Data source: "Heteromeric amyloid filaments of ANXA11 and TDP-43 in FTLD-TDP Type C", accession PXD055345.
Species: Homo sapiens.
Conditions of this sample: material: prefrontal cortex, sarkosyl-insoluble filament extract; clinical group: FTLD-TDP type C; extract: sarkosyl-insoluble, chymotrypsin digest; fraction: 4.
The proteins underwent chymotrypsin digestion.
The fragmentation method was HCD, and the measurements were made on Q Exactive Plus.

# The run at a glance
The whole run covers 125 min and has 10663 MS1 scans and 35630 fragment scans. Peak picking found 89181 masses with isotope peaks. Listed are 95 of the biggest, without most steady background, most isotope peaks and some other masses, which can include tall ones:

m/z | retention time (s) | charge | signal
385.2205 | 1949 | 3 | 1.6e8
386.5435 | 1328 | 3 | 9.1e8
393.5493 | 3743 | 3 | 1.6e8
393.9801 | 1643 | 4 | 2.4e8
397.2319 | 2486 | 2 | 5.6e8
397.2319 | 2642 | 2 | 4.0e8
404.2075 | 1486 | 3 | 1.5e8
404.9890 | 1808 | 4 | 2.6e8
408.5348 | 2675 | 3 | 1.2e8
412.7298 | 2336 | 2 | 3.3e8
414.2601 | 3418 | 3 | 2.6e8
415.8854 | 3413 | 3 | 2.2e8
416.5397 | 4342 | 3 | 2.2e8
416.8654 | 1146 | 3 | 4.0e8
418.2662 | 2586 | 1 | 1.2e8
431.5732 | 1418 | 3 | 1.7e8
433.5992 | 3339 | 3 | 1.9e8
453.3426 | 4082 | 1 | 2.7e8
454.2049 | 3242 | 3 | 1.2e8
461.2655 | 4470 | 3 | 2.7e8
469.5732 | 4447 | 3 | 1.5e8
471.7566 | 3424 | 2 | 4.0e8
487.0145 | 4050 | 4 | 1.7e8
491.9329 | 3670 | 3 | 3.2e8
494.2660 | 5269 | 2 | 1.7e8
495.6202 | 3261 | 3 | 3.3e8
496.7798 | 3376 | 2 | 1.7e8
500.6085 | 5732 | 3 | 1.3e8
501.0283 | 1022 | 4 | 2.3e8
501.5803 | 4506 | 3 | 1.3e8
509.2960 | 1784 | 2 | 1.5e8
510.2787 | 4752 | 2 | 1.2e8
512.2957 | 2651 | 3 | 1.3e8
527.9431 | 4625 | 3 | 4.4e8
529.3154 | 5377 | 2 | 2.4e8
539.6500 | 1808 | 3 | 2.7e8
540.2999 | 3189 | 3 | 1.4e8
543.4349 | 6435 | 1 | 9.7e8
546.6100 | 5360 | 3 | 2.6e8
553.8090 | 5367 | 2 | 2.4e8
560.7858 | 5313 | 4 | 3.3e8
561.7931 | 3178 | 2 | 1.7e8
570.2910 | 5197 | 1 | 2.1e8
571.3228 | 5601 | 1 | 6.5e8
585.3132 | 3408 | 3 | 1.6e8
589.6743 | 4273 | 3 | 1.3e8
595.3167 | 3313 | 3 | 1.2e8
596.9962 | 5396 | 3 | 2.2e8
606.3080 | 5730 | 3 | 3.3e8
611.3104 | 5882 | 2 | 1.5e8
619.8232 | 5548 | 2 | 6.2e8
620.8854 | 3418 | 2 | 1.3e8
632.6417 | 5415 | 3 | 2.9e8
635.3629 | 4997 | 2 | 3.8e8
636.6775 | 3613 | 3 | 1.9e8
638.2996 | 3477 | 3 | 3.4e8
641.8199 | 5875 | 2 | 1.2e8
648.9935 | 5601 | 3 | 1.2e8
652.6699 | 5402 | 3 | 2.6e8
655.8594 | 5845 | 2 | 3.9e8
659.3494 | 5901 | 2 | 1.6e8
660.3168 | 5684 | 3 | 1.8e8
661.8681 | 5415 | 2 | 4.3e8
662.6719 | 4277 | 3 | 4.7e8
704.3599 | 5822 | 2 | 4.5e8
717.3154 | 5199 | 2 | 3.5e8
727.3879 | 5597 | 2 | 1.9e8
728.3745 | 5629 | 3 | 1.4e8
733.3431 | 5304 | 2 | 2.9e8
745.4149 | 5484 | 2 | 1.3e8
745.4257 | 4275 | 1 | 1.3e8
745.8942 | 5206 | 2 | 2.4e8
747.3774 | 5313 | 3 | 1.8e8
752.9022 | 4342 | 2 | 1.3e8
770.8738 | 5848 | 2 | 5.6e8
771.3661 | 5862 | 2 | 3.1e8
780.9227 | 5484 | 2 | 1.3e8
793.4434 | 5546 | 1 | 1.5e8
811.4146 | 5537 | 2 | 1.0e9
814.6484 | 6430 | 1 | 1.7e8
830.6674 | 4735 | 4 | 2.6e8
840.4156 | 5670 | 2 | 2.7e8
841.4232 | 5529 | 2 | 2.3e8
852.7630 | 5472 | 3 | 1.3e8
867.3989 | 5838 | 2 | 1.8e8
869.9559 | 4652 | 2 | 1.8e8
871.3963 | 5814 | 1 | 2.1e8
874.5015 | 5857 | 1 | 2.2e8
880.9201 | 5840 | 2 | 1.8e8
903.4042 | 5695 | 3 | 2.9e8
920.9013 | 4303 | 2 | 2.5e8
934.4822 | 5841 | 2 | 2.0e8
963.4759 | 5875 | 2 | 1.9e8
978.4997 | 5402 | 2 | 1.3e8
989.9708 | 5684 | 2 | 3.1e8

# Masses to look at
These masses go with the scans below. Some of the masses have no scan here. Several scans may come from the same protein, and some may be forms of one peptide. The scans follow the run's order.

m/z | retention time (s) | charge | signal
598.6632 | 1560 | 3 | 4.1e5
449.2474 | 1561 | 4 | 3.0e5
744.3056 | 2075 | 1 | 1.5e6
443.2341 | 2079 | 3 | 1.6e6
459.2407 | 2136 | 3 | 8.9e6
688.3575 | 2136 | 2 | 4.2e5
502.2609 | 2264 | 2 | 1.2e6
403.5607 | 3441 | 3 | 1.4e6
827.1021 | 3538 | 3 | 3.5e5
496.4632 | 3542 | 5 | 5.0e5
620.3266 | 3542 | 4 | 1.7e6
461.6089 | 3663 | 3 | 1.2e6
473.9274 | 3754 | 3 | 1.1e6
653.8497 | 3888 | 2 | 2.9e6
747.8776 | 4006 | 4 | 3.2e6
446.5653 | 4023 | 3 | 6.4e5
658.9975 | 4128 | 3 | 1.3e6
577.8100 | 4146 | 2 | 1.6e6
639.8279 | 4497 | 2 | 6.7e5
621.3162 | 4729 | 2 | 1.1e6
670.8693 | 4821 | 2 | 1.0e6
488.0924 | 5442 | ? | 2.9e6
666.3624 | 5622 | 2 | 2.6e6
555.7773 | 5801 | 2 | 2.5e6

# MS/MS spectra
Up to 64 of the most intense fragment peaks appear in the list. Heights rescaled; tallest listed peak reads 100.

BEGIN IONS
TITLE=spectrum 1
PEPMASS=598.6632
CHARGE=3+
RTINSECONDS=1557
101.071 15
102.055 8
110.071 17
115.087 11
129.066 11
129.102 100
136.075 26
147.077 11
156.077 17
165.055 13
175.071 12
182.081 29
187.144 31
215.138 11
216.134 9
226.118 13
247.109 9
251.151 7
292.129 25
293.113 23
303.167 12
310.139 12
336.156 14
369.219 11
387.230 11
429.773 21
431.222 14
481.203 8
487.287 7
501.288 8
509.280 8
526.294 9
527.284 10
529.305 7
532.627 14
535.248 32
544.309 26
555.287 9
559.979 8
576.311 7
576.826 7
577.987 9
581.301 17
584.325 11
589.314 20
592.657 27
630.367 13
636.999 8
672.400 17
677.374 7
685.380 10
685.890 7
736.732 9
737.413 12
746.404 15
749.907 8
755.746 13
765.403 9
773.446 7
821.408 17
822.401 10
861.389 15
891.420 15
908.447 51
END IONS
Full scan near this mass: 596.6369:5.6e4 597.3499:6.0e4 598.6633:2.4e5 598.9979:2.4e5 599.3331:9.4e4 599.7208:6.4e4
ID: SSKQIKTISGKTPQQY (almost certain, 99%)
Matched peaks: 182.081: y1; 310.139: y2; 535.248: y4; 821.408: y7; 908.447: y8; 746.404: y13++; 175.071: b2; 303.167: b3; 431.222: b4; 544.309: b5; 672.400: b6; 773.446: b7; 387.230: b7++; 487.287: b9++; 630.367: b12++; 292.129: y2-H2O; 293.113: y2-NH3; 891.420: y8-NH3; 737.413: y13-H2O++; 526.294: b5-H2O; 527.284: b5-NH3; 147.077: a2; 592.657: prec-H2O+++; 187.144: int. TI-CO; 215.138: int. TI; 216.134: int. SK; 226.118: int. PQ; 101.071: immonium Q; 136.075: immonium Y

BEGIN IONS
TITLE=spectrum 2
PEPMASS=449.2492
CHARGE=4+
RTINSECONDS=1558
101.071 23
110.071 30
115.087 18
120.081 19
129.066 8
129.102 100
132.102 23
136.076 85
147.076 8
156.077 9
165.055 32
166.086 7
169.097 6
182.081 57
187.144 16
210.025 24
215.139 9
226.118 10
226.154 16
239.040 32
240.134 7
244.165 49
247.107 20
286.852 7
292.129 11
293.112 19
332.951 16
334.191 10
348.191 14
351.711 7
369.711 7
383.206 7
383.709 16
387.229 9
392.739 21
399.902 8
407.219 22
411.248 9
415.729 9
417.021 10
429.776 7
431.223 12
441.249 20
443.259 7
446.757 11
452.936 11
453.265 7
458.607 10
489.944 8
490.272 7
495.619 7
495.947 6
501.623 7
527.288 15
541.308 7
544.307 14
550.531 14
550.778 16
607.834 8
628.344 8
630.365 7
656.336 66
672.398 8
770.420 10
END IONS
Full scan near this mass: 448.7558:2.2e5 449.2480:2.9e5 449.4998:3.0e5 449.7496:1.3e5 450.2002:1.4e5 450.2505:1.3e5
The same neutral mass as scan 1, in a different charge state and at about the same time. The peaks in common include that scan's b4, b5, b6, b7++, b12++ and y1.
ID: SSKQIKTISGKTPQQY (almost certain, 99%)
Matched peaks: 182.081: y1; 431.223: b4; 544.307: b5; 672.398: b6; 387.229: b7++; 630.365: b12++; 452.936: b13+++; 495.619: b14+++; 292.129: y2-H2O; 293.112: y2-NH3; 527.288: b5-NH3; 147.076: a2; 101.071: immonium Q; 136.076: immonium Y

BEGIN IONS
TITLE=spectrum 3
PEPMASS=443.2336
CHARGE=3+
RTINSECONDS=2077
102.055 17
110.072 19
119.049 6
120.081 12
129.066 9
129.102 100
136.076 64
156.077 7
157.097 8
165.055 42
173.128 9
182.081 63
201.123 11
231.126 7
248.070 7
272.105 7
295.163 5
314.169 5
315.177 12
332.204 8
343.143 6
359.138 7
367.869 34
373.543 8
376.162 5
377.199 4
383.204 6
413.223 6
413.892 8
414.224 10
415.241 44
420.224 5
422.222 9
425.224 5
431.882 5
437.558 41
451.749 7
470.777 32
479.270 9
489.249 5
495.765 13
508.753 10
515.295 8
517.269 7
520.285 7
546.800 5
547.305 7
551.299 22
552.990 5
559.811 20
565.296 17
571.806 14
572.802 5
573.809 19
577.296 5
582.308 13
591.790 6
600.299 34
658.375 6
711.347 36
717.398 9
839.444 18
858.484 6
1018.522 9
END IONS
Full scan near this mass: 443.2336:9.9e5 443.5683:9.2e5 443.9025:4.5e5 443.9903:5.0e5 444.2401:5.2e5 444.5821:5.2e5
ID: KC(+57.02)SIKERMLY (almost certain, 99%)
Matched peaks: 182.081: y1; 295.163: y2; 582.308: y4; 711.347: y5; 839.444: y6; 420.224: y6++; 520.285: y8++; 600.299: y9++; 376.162: b3; 489.249: b4; 451.749: b7++; 517.269: b8++; 573.809: b9++; 591.790: y9-NH3++; 272.105: b2-NH3; 359.138: b3-NH3; 508.753: b8-NH3++; 565.296: b9-NH3++; 437.558: prec-NH3+++; 102.055: immonium E; 136.076: immonium Y

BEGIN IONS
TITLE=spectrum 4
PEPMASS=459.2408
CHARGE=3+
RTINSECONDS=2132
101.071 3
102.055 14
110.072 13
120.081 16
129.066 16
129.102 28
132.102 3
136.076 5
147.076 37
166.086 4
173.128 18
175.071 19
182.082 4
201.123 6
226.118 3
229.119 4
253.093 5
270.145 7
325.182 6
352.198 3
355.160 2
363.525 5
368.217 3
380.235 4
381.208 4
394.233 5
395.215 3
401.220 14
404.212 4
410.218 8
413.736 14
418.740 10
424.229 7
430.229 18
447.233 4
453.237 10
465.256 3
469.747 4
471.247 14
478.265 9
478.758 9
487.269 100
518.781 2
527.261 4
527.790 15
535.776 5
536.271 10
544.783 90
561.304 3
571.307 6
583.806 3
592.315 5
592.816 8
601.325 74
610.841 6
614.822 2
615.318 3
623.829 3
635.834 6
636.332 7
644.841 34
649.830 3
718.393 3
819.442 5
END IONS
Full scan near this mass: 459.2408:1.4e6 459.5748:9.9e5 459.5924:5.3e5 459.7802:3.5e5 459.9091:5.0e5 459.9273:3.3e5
ID: SSLDHTSIRRGF (almost certain, 99%)
Matched peaks: 166.086: y1; 368.217: y6++; 418.740: y7++; 487.269: y8++; 544.783: y9++; 363.525: y9+++; 601.325: y10++; 401.220: y10+++; 644.841: y11++; 430.229: y11+++; 175.071: b2; 718.393: y6-NH3; 819.442: y7-NH3; 478.265: y8-H2O++; 478.758: y8-NH3++; 535.776: y9-H2O++; 536.271: y9-NH3++; 592.315: y10-H2O++; 592.816: y10-NH3++; 635.834: y11-H2O++; 636.332: y11-NH3++; 270.145: b3-H2O; 147.076: a2; 453.237: prec-H2O+++; 173.128: int. SL-CO; 201.123: int. SL; 229.119: int. LD; 253.093: int. DH; 110.072: immonium H; 120.081: immonium F

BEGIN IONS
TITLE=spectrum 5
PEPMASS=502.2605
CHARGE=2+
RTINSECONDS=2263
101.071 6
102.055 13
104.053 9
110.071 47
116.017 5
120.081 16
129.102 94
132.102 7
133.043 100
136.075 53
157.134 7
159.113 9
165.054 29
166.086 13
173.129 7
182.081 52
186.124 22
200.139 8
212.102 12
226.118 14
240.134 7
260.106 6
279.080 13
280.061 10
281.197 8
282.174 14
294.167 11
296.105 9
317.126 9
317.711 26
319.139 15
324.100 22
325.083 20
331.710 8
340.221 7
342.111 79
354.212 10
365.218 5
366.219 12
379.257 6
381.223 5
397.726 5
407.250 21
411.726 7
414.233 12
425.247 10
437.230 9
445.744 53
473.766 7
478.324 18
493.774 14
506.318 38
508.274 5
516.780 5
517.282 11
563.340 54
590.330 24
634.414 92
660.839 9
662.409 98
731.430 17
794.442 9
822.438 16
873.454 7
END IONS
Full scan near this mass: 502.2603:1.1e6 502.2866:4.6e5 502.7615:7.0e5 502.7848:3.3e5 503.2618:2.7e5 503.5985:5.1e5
ID: RHLVGVC(+57.02)Y (almost certain, 99%)
Matched peaks: 182.081: y1; 342.111: y2; 294.167: b2; 407.250: b3; 506.318: b4; 563.340: b5; 282.174: b5++; 662.409: b6; 331.710: b6++; 822.438: b7; 411.726: b7++; 324.100: y2-H2O; 379.257: a3; 478.324: a4; 634.414: a6; 794.442: a7; 317.126: int. GVC(+57.02); 110.071: immonium H; 133.043: immonium C(cam); 136.075: immonium Y

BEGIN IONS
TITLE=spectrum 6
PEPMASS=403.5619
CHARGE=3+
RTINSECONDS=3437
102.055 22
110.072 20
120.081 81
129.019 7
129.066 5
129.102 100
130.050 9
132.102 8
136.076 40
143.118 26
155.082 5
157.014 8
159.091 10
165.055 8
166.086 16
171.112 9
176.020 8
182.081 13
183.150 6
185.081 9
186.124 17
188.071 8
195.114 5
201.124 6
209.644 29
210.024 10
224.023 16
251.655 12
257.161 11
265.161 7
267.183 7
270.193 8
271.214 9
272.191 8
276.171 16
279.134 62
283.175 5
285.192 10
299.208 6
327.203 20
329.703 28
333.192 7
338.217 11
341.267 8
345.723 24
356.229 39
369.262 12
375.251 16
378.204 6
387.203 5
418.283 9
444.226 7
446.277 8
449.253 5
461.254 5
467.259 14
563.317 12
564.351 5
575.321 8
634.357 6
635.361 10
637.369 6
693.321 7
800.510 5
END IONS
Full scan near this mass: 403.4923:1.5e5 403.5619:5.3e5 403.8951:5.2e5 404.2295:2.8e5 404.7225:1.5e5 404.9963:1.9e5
ID: FKGIEAGKVPY (almost certain, 99%)
Matched peaks: 182.081: y1; 279.134: y2; 378.204: y3; 563.317: y5; 634.357: y6; 467.259: y9++; 276.171: b2; 333.192: b3; 446.277: b4; 575.321: b5; 418.283: a4; 257.161: int. AGK; 285.192: int. GKV; 299.208: int. KGI; 356.229: int. AGKV; 102.055: immonium E; 120.081: immonium F; 136.076: immonium Y

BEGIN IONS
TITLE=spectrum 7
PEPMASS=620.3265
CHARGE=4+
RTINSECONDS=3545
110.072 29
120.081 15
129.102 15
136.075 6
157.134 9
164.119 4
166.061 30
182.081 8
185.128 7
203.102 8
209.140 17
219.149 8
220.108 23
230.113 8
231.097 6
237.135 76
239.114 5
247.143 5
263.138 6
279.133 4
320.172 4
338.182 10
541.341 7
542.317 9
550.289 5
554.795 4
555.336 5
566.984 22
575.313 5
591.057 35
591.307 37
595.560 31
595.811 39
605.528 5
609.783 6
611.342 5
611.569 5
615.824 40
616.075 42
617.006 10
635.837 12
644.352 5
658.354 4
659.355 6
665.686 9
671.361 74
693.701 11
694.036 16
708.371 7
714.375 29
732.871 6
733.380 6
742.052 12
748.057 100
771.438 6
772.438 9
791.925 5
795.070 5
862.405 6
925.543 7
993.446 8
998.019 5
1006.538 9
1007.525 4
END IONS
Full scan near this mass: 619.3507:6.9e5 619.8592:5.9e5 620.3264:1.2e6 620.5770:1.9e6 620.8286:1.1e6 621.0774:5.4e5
ID: VHTEPTDVAQLPSRVPRDAARY (highly likely, 90%)
Matched peaks: 182.081: y1; 644.352: y11++; 566.984: y15+++; 1006.538: y18++; 671.361: y18+++; 748.057: y20+++; 595.560: y21++++; 237.135: b2; 338.182: b3; 714.375: b20+++; 733.380: y6-H2O; 791.925: y14-NH3++; 998.019: y18-NH3++; 320.172: b3-H2O; 209.140: a2; 615.824: prec-H2O++++; 616.075: prec-NH3++++; 203.102: int. TE-CO; 231.097: int. TE; 239.114: int. HT; 110.072: immonium H; 136.075: immonium Y; 595.811: y21++++ 13C

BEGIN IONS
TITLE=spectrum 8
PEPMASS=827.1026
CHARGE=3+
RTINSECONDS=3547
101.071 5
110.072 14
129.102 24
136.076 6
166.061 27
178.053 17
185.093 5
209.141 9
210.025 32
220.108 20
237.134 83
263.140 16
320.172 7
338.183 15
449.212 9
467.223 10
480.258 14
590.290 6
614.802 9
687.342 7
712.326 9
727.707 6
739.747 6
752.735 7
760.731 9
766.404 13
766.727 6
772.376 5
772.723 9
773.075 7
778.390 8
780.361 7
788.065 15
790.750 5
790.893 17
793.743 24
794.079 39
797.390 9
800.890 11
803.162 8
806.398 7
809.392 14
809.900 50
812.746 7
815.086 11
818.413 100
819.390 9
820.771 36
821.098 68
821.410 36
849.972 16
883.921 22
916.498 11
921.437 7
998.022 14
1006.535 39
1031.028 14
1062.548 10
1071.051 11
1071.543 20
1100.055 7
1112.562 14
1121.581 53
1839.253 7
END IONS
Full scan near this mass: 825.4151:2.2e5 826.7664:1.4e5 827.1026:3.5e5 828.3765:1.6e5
ID: VHTEPTDVAQLPSRVPRDAARY isolated at M+1 (highly likely, 90%)
Matched peaks: 480.258: y4; 849.972: y15++; 1006.535: y18++; 1121.581: y20++; 793.743: y21+++; 237.134: b2; 338.183: b3; 467.223: b4; 780.361: b7; 766.404: b14++; 1071.051: b20++; 998.022: y18-NH3++; 1112.562: y20-H2O++; 320.172: b3-H2O; 449.212: b4-H2O; 1062.548: b20-NH3++; 209.141: a2; 820.771: prec-H2O+++; 821.098: prec-NH3+++; 101.071: immonium Q; 110.072: immonium H; 136.076: immonium Y; 794.079: y21+++ 13C

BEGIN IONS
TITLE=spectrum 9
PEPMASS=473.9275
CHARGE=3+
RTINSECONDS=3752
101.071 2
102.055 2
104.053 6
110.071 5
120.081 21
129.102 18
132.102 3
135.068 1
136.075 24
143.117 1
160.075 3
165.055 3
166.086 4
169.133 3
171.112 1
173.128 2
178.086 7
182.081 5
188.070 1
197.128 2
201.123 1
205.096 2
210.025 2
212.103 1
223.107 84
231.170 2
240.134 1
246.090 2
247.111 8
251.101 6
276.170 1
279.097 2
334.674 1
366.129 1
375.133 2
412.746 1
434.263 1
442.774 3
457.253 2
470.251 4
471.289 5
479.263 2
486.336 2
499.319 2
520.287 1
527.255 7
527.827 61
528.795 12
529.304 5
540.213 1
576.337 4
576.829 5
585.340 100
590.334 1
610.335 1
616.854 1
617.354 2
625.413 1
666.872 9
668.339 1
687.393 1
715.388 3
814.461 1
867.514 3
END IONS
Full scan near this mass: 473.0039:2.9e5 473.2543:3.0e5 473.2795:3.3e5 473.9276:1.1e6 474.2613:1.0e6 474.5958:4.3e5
ID: SYDGLNQRVRVL (almost certain, 99%)
Matched peaks: 132.102: y1; 231.170: y2; 486.336: y4; 442.774: y7++; 499.319: y8++; 527.827: y9++; 585.340: y10++; 666.872: y11++; 251.101: b2; 366.129: b3; 625.413: y5-NH3; 867.514: y7-NH3; 434.263: y7-NH3++; 576.337: y10-H2O++; 576.829: y10-NH3++; 223.107: a2; 143.117: int. GL-CO; 171.112: int. GL; 279.097: int. YD; 101.071: immonium Q; 136.075: immonium Y

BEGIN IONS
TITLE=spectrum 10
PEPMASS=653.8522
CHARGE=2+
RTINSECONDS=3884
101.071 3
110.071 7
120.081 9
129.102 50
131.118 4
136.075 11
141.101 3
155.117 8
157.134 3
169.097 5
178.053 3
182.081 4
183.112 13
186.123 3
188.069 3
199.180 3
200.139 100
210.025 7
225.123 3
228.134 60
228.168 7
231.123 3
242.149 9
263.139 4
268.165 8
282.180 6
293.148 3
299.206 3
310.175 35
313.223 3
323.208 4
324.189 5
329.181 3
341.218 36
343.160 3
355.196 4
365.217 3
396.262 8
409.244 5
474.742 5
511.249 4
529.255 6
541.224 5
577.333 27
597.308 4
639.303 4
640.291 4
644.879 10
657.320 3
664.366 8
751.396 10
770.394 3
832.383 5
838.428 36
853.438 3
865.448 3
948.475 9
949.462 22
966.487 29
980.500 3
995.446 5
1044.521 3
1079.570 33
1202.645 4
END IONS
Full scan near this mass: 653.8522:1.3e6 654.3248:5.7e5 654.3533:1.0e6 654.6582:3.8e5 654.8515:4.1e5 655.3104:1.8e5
ID: NLLQSSSPAVKY (almost certain, 99%)
Matched peaks: 182.081: y1; 310.175: y2; 409.244: y3; 577.333: y5; 664.366: y6; 751.396: y7; 838.428: y8; 966.487: y9; 1079.570: y10; 228.134: b2; 341.218: b3; 293.148: y2-NH3; 948.475: y9-H2O; 949.462: y9-NH3; 474.742: y9-H2O++; 323.208: b3-H2O; 324.189: b3-NH3; 980.500: b10-NH3; 200.139: a2; 313.223: a3; 141.101: int. PA-CO; 169.097: int. PA; 242.149: int. LQ; 268.165: int. PAV; 299.206: int. AVK; 329.181: int. LQS; 343.160: int. SSPA; 355.196: int. SPAV; 396.262: int. PAVK; 101.071: immonium Q; 136.075: immonium Y

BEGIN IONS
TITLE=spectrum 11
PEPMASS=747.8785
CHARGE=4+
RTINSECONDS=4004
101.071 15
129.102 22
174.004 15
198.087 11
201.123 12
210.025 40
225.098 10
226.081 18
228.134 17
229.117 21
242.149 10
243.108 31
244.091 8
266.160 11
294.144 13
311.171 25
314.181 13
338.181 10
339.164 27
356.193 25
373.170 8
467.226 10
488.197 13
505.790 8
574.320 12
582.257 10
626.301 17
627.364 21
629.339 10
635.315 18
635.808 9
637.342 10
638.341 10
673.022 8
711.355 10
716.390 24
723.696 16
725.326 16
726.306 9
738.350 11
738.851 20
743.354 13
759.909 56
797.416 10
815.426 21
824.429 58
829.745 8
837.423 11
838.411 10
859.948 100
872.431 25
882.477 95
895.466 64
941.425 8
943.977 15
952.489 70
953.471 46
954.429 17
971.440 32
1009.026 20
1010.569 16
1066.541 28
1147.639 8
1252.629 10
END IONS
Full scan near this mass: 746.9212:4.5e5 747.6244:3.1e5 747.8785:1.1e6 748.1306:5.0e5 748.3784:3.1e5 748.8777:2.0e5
ID: unknown

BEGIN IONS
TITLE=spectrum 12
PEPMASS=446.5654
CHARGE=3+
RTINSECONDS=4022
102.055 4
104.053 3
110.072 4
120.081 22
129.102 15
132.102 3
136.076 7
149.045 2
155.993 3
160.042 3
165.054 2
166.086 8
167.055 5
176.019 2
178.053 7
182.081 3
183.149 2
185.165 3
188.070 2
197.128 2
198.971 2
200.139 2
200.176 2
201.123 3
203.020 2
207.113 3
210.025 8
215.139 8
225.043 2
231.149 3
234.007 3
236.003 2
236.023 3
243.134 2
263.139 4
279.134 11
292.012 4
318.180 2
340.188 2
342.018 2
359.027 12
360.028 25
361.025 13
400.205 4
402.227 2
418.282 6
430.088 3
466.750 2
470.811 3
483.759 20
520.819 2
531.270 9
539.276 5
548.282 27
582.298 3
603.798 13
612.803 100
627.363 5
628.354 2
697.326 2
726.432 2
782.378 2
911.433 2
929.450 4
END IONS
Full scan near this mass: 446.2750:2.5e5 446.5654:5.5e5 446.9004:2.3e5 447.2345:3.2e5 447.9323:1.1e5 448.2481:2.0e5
ID: IEELRDRFPY (almost certain, 99%)
Matched peaks: 182.081: y1; 279.134: y2; 582.298: y4; 697.326: y5; 483.759: y7++; 548.282: y8++; 612.803: y9++; 243.134: b2; 539.276: y8-H2O++; 603.798: y9-H2O++; 215.139: a2; 102.055: immonium E; 120.081: immonium F; 136.076: immonium Y

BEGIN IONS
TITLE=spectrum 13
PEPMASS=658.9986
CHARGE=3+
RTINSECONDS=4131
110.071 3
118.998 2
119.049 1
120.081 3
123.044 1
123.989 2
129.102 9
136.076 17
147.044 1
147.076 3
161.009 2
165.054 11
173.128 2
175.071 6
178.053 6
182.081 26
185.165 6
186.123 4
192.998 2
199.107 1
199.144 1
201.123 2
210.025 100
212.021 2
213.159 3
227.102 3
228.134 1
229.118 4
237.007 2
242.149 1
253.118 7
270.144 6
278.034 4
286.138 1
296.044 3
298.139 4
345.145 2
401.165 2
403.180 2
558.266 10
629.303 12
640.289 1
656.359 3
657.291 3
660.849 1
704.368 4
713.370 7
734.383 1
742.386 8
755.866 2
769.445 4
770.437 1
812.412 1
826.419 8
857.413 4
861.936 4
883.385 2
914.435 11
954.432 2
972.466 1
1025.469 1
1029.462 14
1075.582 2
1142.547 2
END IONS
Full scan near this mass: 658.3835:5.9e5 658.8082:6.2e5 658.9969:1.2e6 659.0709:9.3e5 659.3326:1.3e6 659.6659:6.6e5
ID: IVGKEEIPTHSFSPEAAY (highly likely, 90%)
Matched peaks: 182.081: y1; 253.118: y2; 213.159: b2; 656.359: b6; 769.445: b7; 713.370: b13++; 826.419: b15++; 861.936: b16++; 660.849: b12-H2O++; 704.368: b13-H2O++; 185.165: a2; 298.139: int. PEA; 110.071: immonium H; 120.081: immonium F; 136.076: immonium Y

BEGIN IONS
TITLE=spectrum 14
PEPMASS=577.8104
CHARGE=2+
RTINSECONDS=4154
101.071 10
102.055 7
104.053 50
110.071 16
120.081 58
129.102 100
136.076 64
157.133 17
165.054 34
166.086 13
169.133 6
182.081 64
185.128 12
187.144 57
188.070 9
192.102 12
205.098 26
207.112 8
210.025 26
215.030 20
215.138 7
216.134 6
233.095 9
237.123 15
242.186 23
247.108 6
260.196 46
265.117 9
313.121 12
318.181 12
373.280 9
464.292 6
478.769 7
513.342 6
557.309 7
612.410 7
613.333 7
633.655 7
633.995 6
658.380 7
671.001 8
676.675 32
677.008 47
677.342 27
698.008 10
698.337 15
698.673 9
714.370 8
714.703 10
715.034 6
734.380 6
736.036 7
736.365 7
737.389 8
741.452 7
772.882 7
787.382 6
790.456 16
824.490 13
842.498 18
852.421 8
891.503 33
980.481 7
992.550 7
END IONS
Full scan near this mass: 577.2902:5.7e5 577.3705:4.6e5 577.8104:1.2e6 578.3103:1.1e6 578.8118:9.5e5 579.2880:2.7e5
ID: LASKLVETMY (almost certain, 99%)
Matched peaks: 182.081: y1; 313.121: y2; 185.128: b2; 513.342: b5; 612.410: b6; 741.452: b7; 842.498: b8; 824.490: b8-H2O; 157.133: a2; 102.055: immonium E; 104.053: immonium M; 136.076: immonium Y

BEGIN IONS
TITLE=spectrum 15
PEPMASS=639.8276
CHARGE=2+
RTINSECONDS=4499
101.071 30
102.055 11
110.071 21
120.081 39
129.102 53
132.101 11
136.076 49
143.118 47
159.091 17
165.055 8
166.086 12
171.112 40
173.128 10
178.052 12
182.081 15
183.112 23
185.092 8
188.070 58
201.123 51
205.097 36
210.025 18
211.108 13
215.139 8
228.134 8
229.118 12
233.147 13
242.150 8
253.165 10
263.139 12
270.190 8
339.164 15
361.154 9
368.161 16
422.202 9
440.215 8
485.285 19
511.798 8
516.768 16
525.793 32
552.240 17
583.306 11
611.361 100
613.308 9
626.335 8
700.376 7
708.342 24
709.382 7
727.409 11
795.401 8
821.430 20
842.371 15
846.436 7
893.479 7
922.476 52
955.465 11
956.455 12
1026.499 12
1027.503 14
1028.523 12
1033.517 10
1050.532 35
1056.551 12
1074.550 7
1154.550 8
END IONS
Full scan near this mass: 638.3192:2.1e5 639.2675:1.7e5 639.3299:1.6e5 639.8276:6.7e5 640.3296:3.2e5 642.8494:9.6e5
ID: EVQTLRPSYW (almost certain, 99%)
Matched peaks: 205.097: y1; 368.161: y2; 552.240: y4; 708.342: y5; 821.430: y6; 922.476: y7; 1050.532: y8; 229.118: b2; 727.409: b6; 1074.550: b9; 1033.517: y8-NH3; 516.768: y8-H2O++; 211.108: b2-H2O; 339.164: b3-H2O; 440.215: b4-H2O; 893.479: b8-H2O; 1056.551: b9-H2O; 102.055: a1; 201.123: a2; 101.071: immonium Q; 136.076: immonium Y; 159.091: immonium W

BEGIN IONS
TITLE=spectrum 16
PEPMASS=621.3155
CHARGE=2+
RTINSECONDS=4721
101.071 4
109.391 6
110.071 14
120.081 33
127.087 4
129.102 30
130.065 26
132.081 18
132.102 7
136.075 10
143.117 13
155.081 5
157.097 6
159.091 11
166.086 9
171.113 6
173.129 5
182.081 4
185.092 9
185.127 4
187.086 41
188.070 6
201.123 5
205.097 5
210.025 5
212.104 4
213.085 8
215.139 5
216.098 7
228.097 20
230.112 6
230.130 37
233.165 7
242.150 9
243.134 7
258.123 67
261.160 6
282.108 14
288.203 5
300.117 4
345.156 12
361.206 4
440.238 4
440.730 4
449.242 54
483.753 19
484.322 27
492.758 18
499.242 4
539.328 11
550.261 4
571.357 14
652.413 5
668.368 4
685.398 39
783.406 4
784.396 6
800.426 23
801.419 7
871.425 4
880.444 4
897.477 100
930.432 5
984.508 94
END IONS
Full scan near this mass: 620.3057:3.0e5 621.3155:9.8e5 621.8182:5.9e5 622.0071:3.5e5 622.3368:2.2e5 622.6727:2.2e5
ID: AWSPDNSPVRL (almost certain, 99%)
Matched peaks: 132.102: y1; 288.203: y2; 484.322: y4; 571.357: y5; 685.398: y6; 800.426: y7; 897.477: y8; 449.242: y8++; 984.508: y9; 492.758: y9++; 258.123: b2; 345.156: b3; 668.368: y6-NH3; 880.444: y8-NH3; 440.238: y8-H2O++; 440.730: y8-NH3++; 483.753: y9-H2O++; 230.130: a2; 157.097: int. SP-CO; 185.092: int. SP; 213.085: int. PD; 282.108: int. SPD-H2O; 300.117: int. SPD; 159.091: immonium W

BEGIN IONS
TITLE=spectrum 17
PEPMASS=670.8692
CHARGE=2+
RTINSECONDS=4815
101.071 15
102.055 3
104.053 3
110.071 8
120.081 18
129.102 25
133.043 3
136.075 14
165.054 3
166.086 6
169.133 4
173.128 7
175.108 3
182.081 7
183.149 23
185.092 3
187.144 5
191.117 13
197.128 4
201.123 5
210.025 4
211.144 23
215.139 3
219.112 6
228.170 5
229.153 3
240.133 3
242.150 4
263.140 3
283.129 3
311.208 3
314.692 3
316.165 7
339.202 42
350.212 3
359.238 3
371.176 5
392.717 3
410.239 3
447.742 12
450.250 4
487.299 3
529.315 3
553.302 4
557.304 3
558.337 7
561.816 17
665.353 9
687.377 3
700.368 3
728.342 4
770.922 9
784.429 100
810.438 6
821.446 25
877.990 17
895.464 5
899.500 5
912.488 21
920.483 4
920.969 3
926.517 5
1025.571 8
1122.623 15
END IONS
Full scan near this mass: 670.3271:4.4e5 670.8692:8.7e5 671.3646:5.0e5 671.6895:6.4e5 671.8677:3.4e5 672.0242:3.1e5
ID: AFPLQPEAQRAL (almost certain, 99%)
Matched peaks: 359.238: y3; 487.299: y4; 558.337: y5; 687.377: y6; 784.429: y7; 392.717: y7++; 912.488: y8; 1025.571: y9; 1122.623: y10; 561.816: y10++; 219.112: b2; 316.165: b3; 557.304: b5; 895.464: y8-NH3; 447.742: y8-H2O++; 553.302: y10-NH3++; 191.117: a2; 529.315: a5; 183.149: int. PL-CO; 211.144: int. PL; 242.150: int. LQ; 339.202: int. PLQ; 101.071: immonium Q; 102.055: immonium E; 120.081: immonium F

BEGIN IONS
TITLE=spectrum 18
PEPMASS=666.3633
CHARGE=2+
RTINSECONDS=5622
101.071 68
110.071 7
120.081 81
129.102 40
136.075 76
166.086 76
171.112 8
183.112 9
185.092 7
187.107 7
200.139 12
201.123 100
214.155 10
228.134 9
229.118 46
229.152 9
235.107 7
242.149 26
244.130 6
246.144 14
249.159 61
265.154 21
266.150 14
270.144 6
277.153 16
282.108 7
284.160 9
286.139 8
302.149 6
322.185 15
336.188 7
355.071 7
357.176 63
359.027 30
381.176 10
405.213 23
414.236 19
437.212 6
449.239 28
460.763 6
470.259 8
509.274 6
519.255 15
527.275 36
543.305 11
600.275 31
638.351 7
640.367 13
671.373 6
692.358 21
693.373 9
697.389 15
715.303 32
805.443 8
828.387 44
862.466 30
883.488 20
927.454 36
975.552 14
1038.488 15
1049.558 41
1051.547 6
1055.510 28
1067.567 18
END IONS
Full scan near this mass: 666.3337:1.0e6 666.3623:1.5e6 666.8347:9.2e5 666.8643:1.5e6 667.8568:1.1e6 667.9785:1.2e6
ID: DIQLGIKDPSVF (almost certain, 99%)
Matched peaks: 166.086: y1; 265.154: y2; 449.239: y4; 692.358: y6; 805.443: y7; 862.466: y8; 975.552: y9; 229.118: b2; 357.176: b3; 470.259: b4; 640.367: b6; 883.488: b8; 1067.567: b10; 543.305: y10-H2O++; 509.274: b5-H2O; 1049.558: b10-H2O; 201.123: a2; 171.112: int. LG; 185.092: int. PS; 187.107: int. SV; 214.155: int. IQ-CO; 242.149: int. IQ; 244.130: int. KD; 266.150: int. PSV-H2O; 284.160: int. PSV; 414.236: int. GIKD; 101.071: immonium Q; 120.081: immonium F

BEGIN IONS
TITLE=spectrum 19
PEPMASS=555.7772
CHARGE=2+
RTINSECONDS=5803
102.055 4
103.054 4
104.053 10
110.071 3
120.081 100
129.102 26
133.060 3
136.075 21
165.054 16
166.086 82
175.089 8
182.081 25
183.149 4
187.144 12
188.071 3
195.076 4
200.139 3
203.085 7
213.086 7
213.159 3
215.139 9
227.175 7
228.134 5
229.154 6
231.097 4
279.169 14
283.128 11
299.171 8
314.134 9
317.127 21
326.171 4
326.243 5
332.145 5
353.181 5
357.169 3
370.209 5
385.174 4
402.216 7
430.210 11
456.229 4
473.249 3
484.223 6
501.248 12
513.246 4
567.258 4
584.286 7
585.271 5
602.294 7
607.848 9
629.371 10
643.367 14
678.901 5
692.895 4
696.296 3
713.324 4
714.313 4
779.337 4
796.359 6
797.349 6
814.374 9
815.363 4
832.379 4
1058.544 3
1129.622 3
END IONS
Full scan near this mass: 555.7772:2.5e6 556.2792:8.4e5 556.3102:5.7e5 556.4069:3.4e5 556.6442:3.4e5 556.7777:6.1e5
ID: MANLATETLF (almost certain, 99%)
Matched peaks: 166.086: y1; 279.169: y2; 203.085: b2; 317.127: b3; 430.210: b4; 501.248: b5; 602.294: b6; 832.379: b8; 484.223: b5-NH3; 584.286: b6-H2O; 585.271: b6-NH3; 713.324: b7-H2O; 714.313: b7-NH3; 814.374: b8-H2O; 815.363: b8-NH3; 175.089: a2; 402.216: a4; 473.249: a5; 187.144: int. TL-CO; 200.139: int. NL-CO; 213.086: int. TE-H2O; 215.139: int. TL; 228.134: int. NL; 231.097: int. TE; 299.171: int. ANL; 314.134: int. TET-H2O; 332.145: int. TET; 370.209: int. ANLA; 102.055: immonium E; 104.053: immonium M; 120.081: immonium F

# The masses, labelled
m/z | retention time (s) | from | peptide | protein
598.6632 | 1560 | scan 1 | SSKQIKTISGKTPQQY | GABBR2
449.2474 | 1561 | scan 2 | SSKQIKTISGKTPQQY | GABBR2
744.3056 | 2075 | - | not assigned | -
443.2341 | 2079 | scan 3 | KC(+57.02)SIKERMLY | TWF2
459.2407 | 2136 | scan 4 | SSLDHTSIRRGF | CYC1
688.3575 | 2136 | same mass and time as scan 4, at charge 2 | SSLDHTSIRRGF | CYC1
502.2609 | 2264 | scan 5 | RHLVGVC(+57.02)Y | CYC1
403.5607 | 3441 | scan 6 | FKGIEAGKVPY | TMEM135
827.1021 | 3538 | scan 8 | VHTEPTDVAQLPSRVPRDAARY isolated at M+1 | TWF2
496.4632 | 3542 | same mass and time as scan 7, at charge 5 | VHTEPTDVAQLPSRVPRDAARY | TWF2
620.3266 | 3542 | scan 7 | VHTEPTDVAQLPSRVPRDAARY | TWF2
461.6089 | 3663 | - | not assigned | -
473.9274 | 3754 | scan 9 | SYDGLNQRVRVL | EPDR1
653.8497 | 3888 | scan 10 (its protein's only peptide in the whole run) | NLLQSSSPAVKY | COPB1 (rests on one peptide)
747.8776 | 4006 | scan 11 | not assigned | -
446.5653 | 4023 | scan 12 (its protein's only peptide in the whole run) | IEELRDRFPY | NAGK (rests on one peptide)
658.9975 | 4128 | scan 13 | IVGKEEIPTHSFSPEAAY | TMEM135
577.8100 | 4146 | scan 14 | LASKLVETMY | TMEM135
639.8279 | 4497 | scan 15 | EVQTLRPSYW | TMEM135
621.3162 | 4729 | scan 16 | AWSPDNSPVRL | TWF2
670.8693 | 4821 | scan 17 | AFPLQPEAQRAL | TWF2
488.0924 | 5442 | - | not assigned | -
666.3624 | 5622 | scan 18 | DIQLGIKDPSVF | EPDR1
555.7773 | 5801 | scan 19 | MANLATETLF | TMEM135

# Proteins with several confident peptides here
- Scans 3, 7, 8, 16 and 17: 4 peptides of Twinfilin-2 (TWF2, Q6IBS0). These scans cover residues 87-97, 179-190, 215-236 and 263-272 of its 349 residues.
- Scans 4 and 5: 2 peptides of Cytochrome c1, heme protein, mitochondrial (CYC1, P08574). These scans cover residues 103-114 and 133-140 of its 325 residues.
- Scans 6, 13, 14, 15 and 19: 5 peptides of Transmembrane protein 135 (TMEM135, Q86UB9). These scans cover residues 129-138, 186-203, 353-373 and 396-405 of its 458 residues.
- Scans 9 and 18: 2 peptides of Mammalian ependymin-related protein 1 (EPDR1, Q9UM22). These scans cover residues 68-79 and 193-204 of its 224 residues.